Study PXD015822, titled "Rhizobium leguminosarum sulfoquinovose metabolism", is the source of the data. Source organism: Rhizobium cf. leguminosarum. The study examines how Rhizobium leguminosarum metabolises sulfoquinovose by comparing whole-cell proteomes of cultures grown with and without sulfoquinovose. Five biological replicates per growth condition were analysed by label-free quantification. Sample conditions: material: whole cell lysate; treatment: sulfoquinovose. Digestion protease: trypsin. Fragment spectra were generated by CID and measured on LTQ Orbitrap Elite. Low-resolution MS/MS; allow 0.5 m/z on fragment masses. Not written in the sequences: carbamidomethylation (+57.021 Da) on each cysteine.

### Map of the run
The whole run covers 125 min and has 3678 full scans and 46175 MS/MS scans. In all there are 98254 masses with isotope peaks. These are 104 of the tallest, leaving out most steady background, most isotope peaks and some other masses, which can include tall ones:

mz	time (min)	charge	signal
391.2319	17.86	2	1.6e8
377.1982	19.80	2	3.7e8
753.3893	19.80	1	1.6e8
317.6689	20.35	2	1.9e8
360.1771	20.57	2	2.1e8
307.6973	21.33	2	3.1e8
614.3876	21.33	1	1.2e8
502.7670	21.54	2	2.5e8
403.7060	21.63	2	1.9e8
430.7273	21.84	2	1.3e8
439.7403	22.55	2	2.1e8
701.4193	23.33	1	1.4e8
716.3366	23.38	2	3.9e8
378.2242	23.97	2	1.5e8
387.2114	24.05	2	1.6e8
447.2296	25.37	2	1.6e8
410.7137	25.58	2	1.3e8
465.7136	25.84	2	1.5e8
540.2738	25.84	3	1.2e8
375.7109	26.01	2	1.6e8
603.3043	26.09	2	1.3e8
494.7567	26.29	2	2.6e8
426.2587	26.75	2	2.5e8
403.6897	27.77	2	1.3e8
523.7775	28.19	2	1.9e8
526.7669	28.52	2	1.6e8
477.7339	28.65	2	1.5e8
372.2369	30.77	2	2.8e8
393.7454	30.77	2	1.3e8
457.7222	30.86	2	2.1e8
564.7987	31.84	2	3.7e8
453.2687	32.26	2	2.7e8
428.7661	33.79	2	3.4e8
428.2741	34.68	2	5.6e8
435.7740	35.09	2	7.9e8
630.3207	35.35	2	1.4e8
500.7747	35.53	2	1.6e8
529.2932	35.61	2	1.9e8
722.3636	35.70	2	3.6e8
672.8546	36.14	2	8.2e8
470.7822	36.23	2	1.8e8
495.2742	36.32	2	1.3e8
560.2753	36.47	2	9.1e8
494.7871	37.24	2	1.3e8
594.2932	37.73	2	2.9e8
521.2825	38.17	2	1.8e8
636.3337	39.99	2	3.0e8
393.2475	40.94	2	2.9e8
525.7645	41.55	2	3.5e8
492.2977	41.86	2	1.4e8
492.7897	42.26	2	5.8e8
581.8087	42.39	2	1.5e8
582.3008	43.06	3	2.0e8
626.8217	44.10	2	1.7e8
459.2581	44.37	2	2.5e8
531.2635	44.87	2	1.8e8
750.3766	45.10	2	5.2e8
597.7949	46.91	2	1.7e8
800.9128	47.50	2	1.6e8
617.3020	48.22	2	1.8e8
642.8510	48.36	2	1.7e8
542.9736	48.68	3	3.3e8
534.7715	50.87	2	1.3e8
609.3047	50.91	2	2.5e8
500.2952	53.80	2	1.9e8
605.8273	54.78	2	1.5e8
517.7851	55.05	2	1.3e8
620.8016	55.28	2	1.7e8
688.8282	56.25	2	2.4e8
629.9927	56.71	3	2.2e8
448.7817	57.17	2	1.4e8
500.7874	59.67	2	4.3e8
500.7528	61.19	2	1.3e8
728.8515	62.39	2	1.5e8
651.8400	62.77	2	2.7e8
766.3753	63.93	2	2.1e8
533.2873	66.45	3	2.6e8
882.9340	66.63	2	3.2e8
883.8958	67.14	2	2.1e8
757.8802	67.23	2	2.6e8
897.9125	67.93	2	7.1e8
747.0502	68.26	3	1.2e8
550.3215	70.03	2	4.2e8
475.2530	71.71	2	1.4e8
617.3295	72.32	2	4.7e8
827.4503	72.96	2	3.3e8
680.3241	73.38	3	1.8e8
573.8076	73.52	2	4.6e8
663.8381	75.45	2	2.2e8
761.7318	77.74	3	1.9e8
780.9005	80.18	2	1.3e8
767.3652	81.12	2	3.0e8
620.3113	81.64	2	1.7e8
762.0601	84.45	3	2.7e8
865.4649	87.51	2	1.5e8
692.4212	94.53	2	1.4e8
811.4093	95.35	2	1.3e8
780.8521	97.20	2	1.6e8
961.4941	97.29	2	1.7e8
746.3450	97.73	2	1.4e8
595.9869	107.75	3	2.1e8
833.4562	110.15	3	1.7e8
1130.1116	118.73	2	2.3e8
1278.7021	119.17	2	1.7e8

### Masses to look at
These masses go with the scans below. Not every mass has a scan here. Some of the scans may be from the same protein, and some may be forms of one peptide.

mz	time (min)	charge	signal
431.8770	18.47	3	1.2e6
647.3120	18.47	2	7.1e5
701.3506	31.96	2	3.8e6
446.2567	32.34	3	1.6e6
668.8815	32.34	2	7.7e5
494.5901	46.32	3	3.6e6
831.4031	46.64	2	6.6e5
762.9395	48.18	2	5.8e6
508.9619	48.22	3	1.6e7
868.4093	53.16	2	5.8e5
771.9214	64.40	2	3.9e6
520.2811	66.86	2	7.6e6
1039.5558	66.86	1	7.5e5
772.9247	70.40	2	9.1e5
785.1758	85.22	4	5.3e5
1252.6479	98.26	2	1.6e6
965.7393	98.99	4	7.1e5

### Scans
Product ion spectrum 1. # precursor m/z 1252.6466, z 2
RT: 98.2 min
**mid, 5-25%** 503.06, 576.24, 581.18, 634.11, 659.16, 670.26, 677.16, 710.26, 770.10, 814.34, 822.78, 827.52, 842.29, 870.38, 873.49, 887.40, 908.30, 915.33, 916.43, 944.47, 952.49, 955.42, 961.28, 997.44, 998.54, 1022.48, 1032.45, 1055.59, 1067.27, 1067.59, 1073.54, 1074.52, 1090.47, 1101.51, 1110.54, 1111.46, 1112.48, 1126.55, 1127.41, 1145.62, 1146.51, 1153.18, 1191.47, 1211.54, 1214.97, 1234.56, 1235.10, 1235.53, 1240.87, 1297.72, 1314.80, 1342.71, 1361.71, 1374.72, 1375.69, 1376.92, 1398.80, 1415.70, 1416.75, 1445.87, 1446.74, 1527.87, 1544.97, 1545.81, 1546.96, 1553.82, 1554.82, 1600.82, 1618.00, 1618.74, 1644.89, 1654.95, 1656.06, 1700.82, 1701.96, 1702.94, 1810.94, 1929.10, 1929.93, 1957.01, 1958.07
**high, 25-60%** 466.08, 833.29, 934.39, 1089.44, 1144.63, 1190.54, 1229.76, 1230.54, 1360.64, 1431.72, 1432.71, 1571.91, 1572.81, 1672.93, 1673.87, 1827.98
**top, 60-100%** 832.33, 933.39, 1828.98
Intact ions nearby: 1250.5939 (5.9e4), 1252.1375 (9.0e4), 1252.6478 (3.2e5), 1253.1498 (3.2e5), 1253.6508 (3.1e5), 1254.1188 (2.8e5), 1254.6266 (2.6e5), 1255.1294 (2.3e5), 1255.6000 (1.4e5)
Peak assignments:
y9 933.39
y8 832.33
y11 1089.44
y9 M+1 934.39
y15 1431.72
b15 1571.91
y18 1827.98
b16 1672.93
b16 M+1 1673.87
y8 M+1 833.29
y14 1360.64
b15 M+1 1572.81
a11 1229.76
y15 M+1 1432.71
b10 1144.63
y12 1190.54
y14 M+1 1361.71
y11 M+1 1090.47
y12 M+1 1191.47
b19 1958.07
b12 1314.80
y10 1032.45
b10 M+1 1145.62
b10-H2O 1126.55
b13 1415.70
y19 1957.01
y8-H2O 814.34
y18-NH3 1810.94
b16-H2O 1654.95
b15-H2O 1553.82
b10-H2O M+1 1127.41
b8 887.40
b9 1073.54
y9-NH3 916.43
b13 M+1 1416.75
y9-H2O 915.33
b8-NH3 870.38
y16-NH3 1600.82
b9-H2O 1055.59
a16 1644.89
b12-NH3 1297.72
Leading candidate: TVIAYEPIWAIGTGVTPTSGDVEK
Confidence: 99%
Also possible: nothing close

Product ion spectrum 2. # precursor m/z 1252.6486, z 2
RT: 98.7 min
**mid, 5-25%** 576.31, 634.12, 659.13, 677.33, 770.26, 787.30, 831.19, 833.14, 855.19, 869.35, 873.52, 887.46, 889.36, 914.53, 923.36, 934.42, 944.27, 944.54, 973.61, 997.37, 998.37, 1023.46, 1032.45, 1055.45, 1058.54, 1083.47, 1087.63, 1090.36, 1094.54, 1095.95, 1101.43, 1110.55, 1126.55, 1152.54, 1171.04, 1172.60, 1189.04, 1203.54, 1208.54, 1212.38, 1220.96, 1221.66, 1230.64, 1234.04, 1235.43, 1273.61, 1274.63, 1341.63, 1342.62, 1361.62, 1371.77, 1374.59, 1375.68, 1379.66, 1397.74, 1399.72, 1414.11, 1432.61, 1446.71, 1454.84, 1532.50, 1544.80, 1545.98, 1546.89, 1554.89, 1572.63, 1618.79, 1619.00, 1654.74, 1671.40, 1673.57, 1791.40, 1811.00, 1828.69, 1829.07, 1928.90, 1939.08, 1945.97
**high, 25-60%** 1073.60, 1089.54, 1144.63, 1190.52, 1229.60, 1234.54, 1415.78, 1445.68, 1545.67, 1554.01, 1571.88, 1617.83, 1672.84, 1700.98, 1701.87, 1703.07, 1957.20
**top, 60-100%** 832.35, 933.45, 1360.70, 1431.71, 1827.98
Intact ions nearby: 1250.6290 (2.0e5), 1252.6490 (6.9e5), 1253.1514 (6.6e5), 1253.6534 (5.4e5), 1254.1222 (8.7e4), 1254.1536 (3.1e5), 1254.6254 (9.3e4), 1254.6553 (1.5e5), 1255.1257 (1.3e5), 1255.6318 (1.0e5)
Same precursor as scan 1. Shared peaks include that scan's y8, y9, y10, y11, y12, y14, y15 and y18.
Peak assignments:
y8 832.35
y9 933.45
y18 1827.98
y15 1431.71
y14 1360.70
b15 1571.88
a11 or y13-H2O 1229.60
y11 1089.54
y16 1617.83
b16 1672.84
y12 1190.52
b10 1144.63
b13 1415.78
b9 1073.60
y10 1032.45
y9 M+1 934.42
y14 M+1 1361.62
b10-H2O 1126.55
y18 2+ 914.53
y16 M+1 1618.79
b14-H2O 1454.84
b6 677.33
b13-H2O 1397.74
b8 887.46
y11 M+1 1090.36
y12-H2O 1172.60
y15 M+1 1432.61
Leading candidate: TVIAYEPIWAIGTGVTPTSGDVEK
Confidence: 99%
Also possible: nothing close

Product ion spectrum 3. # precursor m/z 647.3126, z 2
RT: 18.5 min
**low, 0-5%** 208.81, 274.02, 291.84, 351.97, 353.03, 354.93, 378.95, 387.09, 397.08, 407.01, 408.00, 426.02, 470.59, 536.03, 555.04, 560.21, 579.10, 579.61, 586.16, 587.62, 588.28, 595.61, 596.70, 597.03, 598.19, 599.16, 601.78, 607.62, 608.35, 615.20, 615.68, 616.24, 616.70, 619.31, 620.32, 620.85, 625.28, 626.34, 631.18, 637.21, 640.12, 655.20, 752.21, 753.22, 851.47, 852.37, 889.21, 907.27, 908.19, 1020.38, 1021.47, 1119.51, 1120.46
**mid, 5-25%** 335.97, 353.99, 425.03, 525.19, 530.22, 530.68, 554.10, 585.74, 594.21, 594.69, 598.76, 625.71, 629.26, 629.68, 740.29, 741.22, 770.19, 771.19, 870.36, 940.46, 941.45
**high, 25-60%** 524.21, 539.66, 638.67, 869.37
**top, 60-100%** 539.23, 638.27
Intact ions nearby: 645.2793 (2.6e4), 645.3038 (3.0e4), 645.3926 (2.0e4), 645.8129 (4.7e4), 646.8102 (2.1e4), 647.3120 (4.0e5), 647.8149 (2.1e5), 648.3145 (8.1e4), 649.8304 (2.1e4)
Peak assignments:
y9 2+ 539.23
prec-H2O 2+ 638.27
y4 524.21
y7 869.37
y8 940.46
b7 770.19
b5 554.10
y6 740.29
y7 M+1 870.36
y8 M+1 941.45
b3 353.99
b4 425.03
y9-H2O 2+ 530.22
y4 M+1 525.19
b3-H2O 335.97
b7 M+1 771.19
y6 M+1 741.22
b10 1119.51
b7-H2O 752.21
y10 2+ 596.70
b9 1020.38
y2 274.02
y8 2+ 470.59
b10 M+1 1120.46
y7-H2O 851.47
b4 M+1 426.02
b9 M+1 1021.47
b7-H2O M+1 753.22
b5 M+1 555.04
b3 M+1 354.93
Leading candidate: TDHAETDHLVR
Confidence: 99%
Also possible: nothing close

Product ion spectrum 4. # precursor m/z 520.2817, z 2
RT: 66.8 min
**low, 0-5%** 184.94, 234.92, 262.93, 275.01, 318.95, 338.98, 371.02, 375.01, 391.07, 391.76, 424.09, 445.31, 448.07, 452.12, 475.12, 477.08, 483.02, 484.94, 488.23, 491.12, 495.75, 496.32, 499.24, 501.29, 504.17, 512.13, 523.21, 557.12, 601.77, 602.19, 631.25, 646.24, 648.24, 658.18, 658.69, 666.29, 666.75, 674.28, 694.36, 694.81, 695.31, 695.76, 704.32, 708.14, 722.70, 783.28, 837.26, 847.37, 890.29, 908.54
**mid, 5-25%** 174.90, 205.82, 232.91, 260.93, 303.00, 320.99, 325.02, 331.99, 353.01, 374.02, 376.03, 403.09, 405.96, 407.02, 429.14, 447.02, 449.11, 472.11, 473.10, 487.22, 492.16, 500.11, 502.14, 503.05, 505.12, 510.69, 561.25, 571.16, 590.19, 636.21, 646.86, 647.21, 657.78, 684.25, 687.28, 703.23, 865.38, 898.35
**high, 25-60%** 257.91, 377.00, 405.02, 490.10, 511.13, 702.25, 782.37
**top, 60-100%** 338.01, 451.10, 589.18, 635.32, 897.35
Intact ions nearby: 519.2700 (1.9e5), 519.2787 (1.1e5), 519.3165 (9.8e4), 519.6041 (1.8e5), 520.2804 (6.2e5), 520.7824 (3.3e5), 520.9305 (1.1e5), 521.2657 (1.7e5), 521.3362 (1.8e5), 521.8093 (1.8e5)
Peak assignments:
y2 338.01
y5 635.32
y3 451.10
b6 589.18
y7 897.35
prec-H2O 2+ 511.13
b7 702.25
b4 405.02
y6 782.37
b3 257.91
b8 865.38
y2-NH3 320.99
y1 174.90
y7 2+ 449.11
b5-H2O 500.11
y4-NH3 505.12
y5 M+1 636.21
y7 M+1 898.35
b6 M+1 590.19
b7 M+1 703.23
b7-H2O 684.25
b4 M+1 405.96
b6-H2O 571.16
y3 M+1 452.12
b5-H2O M+1 501.29
b8-H2O 847.37
y6 M+1 783.28
Leading candidate: AADFLAIYR
Confidence: 99%
Also possible: nothing close

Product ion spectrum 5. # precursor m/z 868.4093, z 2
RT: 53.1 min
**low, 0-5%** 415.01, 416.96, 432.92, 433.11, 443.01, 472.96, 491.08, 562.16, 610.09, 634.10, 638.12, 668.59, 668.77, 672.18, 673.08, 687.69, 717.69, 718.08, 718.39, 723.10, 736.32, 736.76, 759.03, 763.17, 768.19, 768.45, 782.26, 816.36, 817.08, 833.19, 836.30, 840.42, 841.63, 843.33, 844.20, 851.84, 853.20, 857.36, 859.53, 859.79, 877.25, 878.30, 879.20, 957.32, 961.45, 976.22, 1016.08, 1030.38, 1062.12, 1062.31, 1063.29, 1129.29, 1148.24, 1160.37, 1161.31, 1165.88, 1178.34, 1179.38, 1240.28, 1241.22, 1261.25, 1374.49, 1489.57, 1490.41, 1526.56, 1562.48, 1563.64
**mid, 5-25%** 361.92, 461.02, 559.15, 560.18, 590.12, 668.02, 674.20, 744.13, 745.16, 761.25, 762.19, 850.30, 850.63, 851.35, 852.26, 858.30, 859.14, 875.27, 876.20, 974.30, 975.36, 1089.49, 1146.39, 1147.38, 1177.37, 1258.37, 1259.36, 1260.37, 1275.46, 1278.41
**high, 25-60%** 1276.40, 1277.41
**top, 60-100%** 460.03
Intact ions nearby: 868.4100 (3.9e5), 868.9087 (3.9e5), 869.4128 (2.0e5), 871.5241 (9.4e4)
Peak assignments:
y4 460.03
b12 1276.40
b12 M+1 1277.41
y12 1275.46
y11 1146.39
b12-NH3 1259.36
y11 M+1 1147.38
y7 761.25
y5 559.15
y8 875.27
y12-NH3 or b12-H2O 1258.37
b7 762.19
b5 590.12
b12-NH3 M+1 1260.37
b9 975.36
b11 1177.37
y9 974.30
y5 M+1 560.18
y6 674.20
y8-NH3 858.30
b8-H2O 843.33
b11 M+1 1178.34
y13 1374.49
y14 1489.57
a5 562.16
b10 1062.31
b11-NH3 1160.37
b7 M+1 763.17
a4 433.11
y8-H2O 857.36
b9 M+1 976.22
Leading candidate: FVDVEGDVNSDVPSTR
Confidence: 99%
Also possible: nothing close

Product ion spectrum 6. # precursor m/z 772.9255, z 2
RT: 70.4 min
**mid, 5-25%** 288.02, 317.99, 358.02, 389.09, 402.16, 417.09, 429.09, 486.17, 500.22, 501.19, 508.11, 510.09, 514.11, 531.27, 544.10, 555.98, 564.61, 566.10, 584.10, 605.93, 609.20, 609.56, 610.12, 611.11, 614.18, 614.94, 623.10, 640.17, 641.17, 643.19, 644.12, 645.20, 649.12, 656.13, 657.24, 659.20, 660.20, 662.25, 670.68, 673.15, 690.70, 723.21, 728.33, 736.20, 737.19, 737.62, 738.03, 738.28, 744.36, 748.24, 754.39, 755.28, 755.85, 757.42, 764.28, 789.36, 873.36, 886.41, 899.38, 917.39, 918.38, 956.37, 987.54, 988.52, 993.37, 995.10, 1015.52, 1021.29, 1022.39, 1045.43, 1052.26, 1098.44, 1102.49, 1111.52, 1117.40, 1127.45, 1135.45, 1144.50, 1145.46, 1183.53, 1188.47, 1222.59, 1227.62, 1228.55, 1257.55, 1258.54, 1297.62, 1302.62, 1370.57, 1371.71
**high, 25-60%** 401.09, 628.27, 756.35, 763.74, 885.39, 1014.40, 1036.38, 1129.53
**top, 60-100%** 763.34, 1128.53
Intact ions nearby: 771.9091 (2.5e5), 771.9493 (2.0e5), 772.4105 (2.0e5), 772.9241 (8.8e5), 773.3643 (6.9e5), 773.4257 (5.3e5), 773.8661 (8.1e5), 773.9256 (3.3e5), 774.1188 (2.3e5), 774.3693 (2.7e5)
Peak assignments:
y9 1128.53
y7 885.39
y6 756.35
prec-H2O 2+ 763.74
y3 401.09
y9 M+1 1129.53
y8 1014.40
y5 628.27
y4 500.22
b11 1257.55
y10 1227.62
b10 1144.50
y10 2+ 614.18
b3 317.99
b5-NH3 514.11
y7 M+1 886.41
b6-NH3 643.19
y2 288.02
b12 1370.57
b8 917.39
b4 417.09
b6 660.20
b9 1045.43
y11 2+ 670.68
b7 789.36
y8 M+1 1015.52
b11 M+1 1258.54
y3 M+1 402.16
b10 M+1 1145.46
b12 M+1 1371.71
b10-NH3 1127.45
y10 M+1 1228.55
a4 389.09
b8-H2O 899.38
y6 M+1 757.42
y4 M+1 501.19
b8 M+1 918.38
b6-NH3 M+1 644.12
b5 531.27
Leading candidate: FGIVNEEQQVILR
Confidence: 99%
Also possible: nothing close

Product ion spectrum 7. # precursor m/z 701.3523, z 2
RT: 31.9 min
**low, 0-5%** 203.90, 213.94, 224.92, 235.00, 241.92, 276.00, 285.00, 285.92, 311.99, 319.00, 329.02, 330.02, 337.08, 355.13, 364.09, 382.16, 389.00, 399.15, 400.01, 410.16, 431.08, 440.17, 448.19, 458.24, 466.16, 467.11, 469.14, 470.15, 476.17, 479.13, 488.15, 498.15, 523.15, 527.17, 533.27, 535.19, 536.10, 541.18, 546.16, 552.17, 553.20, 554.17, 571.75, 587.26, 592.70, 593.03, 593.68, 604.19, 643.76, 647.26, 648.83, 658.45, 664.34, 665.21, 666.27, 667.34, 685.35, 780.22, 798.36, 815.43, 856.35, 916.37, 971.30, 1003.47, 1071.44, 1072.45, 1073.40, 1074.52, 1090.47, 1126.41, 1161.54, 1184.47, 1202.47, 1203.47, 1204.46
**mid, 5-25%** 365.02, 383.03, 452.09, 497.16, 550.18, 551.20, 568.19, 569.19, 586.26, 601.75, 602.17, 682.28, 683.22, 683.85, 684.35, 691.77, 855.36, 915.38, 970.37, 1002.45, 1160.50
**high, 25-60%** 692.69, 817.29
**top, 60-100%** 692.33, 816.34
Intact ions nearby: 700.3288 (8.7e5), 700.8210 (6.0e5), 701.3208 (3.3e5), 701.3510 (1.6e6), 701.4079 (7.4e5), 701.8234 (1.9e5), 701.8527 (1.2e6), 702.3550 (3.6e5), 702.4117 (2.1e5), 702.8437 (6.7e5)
Peak assignments:
y8 816.34
prec-H2O 2+ 692.33
y8 M+1 817.29
b7 683.22
b6-H2O 568.19
y12 1160.50
b4-NH3 383.03
b6 586.26
y9 915.38
y10 1002.45
b9 855.36
y12 M+1 1161.54
y6 604.19
y11 1073.40
y10 M+1 1003.47
b5-NH3 470.15
b7-NH3 666.27
b9 M+1 856.35
y9 M+1 916.37
b4-H2O 382.16
y11 M+1 1074.52
Leading candidate: QLSASVPDGATAER
Confidence: 99%
Also possible: nothing close

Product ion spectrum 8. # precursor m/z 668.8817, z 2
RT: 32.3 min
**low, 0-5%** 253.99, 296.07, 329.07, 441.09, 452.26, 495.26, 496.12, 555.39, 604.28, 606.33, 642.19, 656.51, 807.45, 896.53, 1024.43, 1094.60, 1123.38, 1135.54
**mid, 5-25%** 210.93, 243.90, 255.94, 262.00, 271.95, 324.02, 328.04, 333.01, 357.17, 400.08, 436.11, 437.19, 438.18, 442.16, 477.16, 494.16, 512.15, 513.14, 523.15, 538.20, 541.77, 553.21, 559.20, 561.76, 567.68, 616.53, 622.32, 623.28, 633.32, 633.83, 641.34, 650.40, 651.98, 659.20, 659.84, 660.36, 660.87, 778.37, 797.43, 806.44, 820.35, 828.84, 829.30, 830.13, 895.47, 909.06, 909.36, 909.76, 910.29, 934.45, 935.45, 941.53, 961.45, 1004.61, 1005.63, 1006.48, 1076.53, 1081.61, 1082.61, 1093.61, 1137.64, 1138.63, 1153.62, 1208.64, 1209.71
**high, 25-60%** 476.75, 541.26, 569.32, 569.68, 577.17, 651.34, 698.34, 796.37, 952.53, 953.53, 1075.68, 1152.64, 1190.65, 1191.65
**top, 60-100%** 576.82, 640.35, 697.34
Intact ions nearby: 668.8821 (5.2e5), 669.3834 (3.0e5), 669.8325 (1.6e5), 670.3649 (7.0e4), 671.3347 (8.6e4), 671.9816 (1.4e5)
Peak assignments:
y11 2+ 576.82
b7 697.34
y6 640.35
y9 952.53
y7 796.37
b12 1190.65
y11 1152.64
y9 M+1 953.53
b6 541.26
b11 1075.68
b12 M+1 1191.65
b7 M+1 698.34
y9 2+ 476.75
y6 M+1 641.34
prec-H2O 2+ 659.84
y11 M+1 1153.62
b10 1004.61
y10 1081.61
b11 M+1 1076.53
y8 895.47
y2 262.00
b10 M+1 1005.63
y12 2+ 633.32
y6-H2O 622.32
y7 M+1 797.43
y10 M+1 1082.61
y3 333.01
b5 442.16
y9-H2O 934.45
y7-H2O 778.37
a4 357.17
y8 M+1 896.53
y11-NH3 1135.54
Leading candidate: AIAEGVRPPLADK
Confidence: 99%
Also possible: nothing close

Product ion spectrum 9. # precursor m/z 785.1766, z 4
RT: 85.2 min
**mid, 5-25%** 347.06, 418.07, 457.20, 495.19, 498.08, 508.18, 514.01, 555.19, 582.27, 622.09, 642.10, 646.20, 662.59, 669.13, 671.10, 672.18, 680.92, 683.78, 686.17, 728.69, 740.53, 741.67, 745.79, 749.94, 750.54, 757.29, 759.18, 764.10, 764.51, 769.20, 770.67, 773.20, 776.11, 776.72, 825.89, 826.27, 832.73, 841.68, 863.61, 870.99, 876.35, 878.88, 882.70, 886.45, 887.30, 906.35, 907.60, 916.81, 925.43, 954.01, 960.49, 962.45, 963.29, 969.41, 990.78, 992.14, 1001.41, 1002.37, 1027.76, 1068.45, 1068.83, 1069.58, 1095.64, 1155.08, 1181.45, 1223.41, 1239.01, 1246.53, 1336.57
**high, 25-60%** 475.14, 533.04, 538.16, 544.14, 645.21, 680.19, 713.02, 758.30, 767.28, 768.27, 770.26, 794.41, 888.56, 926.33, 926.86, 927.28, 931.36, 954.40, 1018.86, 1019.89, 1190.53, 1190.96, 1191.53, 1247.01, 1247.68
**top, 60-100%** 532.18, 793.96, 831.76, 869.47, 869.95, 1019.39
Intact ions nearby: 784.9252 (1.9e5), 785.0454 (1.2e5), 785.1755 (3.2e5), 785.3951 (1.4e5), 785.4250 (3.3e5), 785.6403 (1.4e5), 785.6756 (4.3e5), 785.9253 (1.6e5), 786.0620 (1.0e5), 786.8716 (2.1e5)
Peak assignments:
y6 532.18
b17 2+ 869.95
y17 2+ 793.96
y7 645.21
b24 2+ 1190.53
b20 2+ or y21 2+ 1018.86
y6 M+1 533.04
y8 758.30
b18 2+ 926.33
y5 475.14
y7 M+1 646.20
b10-NH3 969.41
y11 1001.41
y3 347.06
y10 886.45
b21 2+ 1068.45
y4 418.07
b25 2+ 1246.53
Leading candidate: LLYGGSVKPANAHELMGIANVDGALIGGASLK as its M+1 isotope
Confidence: 85%
Also possible: LLYGGSVKPAN(deam)AHELMGIANVDGALIGGASLK, probability 10%
Either deamidation, or the instrument picked a heavier isotope.

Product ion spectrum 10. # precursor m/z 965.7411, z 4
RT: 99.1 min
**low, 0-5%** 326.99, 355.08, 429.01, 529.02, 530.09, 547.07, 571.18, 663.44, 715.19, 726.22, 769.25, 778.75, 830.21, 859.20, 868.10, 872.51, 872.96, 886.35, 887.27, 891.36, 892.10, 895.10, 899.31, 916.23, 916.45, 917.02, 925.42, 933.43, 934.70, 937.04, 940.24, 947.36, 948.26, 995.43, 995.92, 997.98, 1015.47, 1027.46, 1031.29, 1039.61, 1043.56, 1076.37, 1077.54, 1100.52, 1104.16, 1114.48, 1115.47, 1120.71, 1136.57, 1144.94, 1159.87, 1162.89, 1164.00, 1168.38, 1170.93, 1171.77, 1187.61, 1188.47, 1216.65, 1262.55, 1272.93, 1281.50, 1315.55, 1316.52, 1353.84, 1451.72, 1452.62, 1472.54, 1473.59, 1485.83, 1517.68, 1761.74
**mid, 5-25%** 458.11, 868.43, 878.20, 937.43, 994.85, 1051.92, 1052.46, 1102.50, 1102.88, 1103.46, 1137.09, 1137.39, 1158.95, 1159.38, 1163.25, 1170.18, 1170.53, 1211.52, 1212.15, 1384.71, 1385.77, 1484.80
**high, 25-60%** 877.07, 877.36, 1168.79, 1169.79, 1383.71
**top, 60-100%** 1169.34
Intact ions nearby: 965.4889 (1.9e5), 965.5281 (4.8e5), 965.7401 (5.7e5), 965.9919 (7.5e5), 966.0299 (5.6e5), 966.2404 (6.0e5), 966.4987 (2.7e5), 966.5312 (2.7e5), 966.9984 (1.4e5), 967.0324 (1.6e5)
Peak assignments: -
Leading candidate: no confident match

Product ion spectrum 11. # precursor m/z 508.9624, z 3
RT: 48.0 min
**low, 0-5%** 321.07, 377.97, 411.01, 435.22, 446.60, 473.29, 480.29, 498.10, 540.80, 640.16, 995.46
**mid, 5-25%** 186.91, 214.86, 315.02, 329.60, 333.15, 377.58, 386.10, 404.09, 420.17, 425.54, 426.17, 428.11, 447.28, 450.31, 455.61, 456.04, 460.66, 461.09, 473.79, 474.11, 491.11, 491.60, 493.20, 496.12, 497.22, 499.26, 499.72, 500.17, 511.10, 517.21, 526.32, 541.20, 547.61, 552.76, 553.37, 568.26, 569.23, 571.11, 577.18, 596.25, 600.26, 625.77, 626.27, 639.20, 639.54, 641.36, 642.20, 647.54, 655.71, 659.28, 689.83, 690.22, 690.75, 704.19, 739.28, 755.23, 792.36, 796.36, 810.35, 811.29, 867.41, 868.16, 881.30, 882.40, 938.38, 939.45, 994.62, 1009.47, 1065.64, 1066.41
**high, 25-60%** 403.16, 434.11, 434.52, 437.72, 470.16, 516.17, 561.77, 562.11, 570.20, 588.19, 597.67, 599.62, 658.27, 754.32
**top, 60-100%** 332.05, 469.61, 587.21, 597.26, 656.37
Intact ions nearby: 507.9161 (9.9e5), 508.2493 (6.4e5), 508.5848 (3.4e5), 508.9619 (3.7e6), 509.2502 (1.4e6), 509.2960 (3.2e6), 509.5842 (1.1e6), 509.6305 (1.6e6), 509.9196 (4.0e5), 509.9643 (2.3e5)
Peak assignments:
b10 2+ 469.61
y6 587.21
y3 332.05
b13 2+ 597.26
y13 2+ 599.62
y4 403.16
b12 2+ 561.77
y7 658.27
b9 2+ 434.11
y5 516.17
y6 M+1 588.19
y6-NH3 570.20
b8 754.32
b15 2+ or y15-H2O 2+ 689.83
b8 2+ 377.58
y8 2+ or y4-NH3 386.10
y7 M+1 659.28
y7 2+ 329.60
b14 2+ 625.77
b9 867.41
b10-H2O 2+ 460.66
b6 568.26
b8 M+1 755.23
y6-NH3 M+1 571.11
b4 426.17
b10 938.38
y3-NH3 315.02
y4 M+1 404.09
y5 M+1 517.21
b11 1009.47
b7 639.20
Leading candidate: KPTVAAADLAAIAGQK
Confidence: 90%
Also possible: nothing close

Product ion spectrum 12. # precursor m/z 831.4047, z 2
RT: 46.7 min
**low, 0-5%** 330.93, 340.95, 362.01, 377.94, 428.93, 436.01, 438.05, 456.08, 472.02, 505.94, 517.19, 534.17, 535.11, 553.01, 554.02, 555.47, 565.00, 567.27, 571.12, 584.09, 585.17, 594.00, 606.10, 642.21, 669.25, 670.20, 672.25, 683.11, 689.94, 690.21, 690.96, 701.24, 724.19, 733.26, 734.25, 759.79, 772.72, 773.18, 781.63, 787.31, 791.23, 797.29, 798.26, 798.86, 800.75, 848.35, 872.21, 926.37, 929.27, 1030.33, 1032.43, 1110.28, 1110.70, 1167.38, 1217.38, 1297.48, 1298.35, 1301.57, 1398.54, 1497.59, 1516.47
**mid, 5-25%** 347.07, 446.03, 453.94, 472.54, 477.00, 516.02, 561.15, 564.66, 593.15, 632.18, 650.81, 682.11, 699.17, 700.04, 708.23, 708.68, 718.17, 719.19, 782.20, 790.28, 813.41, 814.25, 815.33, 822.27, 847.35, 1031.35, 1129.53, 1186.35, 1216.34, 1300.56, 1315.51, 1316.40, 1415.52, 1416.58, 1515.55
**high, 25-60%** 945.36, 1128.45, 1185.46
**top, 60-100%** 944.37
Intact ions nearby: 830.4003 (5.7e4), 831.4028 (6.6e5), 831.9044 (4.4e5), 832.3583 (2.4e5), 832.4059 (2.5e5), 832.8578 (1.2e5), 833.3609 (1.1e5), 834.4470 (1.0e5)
Peak assignments:
y10 944.37
y10 M+1 945.36
y12 1128.45
y13 1185.46
y12 M+1 1129.53
y15 2+ 708.23
b7 718.17
prec-H2O 2+ 822.27
b7-H2O 700.04
y13 M+1 1186.35
y3 347.07
y16 2+ 782.20
y8 790.28
y10 2+ 472.54
y15-H2O 2+ 699.17
y9 847.35
y4 446.03
y14 1300.56
b14 1315.51
b4 477.00
b7 M+1 719.19
b15 1416.58
y6 632.18
y11 1031.35
y15 1415.52
b14 M+1 1316.40
b13 1216.34
y5 561.15
b16 1515.55
b16-H2O 1497.59
y8 M+1 791.23
y11 M+1 1032.43
b8-H2O 797.29
a7 690.21
b5 534.17
b14-H2O 1297.48
y14 M+1 1301.57
b3 362.01
b14-H2O M+1 1298.35
y13-H2O 1167.38
y9 M+1 848.35
b16 M+1 1516.47
b13 M+1 1217.38
y10-H2O 926.37
b7-H2O M+1 701.24
y7 733.26
b11 1030.33
b8-H2O M+1 798.26
b10 929.27
b9 872.21
Leading candidate: VFDDGPSPGGTADVTVK
Confidence: 99%
Also possible: nothing close

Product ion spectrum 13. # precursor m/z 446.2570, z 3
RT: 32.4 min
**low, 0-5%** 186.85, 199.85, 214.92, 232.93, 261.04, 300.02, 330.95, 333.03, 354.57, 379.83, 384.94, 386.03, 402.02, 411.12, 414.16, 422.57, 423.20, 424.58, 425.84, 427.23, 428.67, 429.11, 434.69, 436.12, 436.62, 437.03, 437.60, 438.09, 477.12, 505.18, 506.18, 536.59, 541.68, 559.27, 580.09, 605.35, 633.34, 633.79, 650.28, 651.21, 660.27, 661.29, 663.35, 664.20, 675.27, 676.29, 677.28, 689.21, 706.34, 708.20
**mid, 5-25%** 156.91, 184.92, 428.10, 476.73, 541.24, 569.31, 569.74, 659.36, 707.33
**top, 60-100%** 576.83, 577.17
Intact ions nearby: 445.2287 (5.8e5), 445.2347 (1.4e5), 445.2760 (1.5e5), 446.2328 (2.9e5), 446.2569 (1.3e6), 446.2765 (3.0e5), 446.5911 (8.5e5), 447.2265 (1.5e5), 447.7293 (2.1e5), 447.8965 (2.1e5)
Peak assignments:
y11 2+ 576.83
a2 156.91
b6 or y10 2+ 541.24
b2 184.92
y9 2+ 476.73
y4-H2O 428.10
Leading candidate: AIAEGVRPPLADK
Confidence: 85%
Also possible: nothing close

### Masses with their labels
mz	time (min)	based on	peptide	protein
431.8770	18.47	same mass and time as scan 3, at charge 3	TDHAETDHLVR	tpiA
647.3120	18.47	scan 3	TDHAETDHLVR	tpiA
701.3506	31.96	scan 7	QLSASVPDGATAER	tpiA
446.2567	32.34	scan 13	AIAEGVRPPLADK	a variant or close relative of tpiA
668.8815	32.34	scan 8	AIAEGVRPPLADK	a variant or close relative of tpiA
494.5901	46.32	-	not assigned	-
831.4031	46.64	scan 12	VFDDGPSPGGTADVTVK	Glutamine amidotransferase-like domain-containing protein (A0A154IC27)
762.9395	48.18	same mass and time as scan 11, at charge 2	KPTVAAADLAAIAGQK	rplE
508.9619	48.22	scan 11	KPTVAAADLAAIAGQK	rplE
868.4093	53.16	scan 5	FVDVEGDVNSDVPSTR	Glutamine amidotransferase-like domain-containing protein (A0A154IC27)
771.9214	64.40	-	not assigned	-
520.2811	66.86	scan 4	AADFLAIYR	tpiA
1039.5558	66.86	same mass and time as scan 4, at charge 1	AADFLAIYR	tpiA
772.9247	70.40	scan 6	FGIVNEEQQVILR	Glutamine amidotransferase-like domain-containing protein (A0A154IC27)
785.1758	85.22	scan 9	LLYGGSVKPANAHELMGIANVDGALIGGASLK as its M+1 isotope	tpiA
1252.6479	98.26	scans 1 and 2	TVIAYEPIWAIGTGVTPTSGDVEK	tpiA
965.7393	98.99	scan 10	not assigned	-

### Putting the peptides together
- Scans 1, 2, 3, 4, 7, 8, 9 and 13: 6 peptides of Triosephosphate isomerase (tpiA, A0A7Y2RA49, Rhizobium laguerreae) or of its close relatives.
- Scans 5, 6 and 12: 3 peptides of Glutamine amidotransferase-like domain-containing protein (A4A59_30995, A0A154IC27, Rhizobium leguminosarum). These scans cover residues 107-122 and 189-218 of its 689 residues.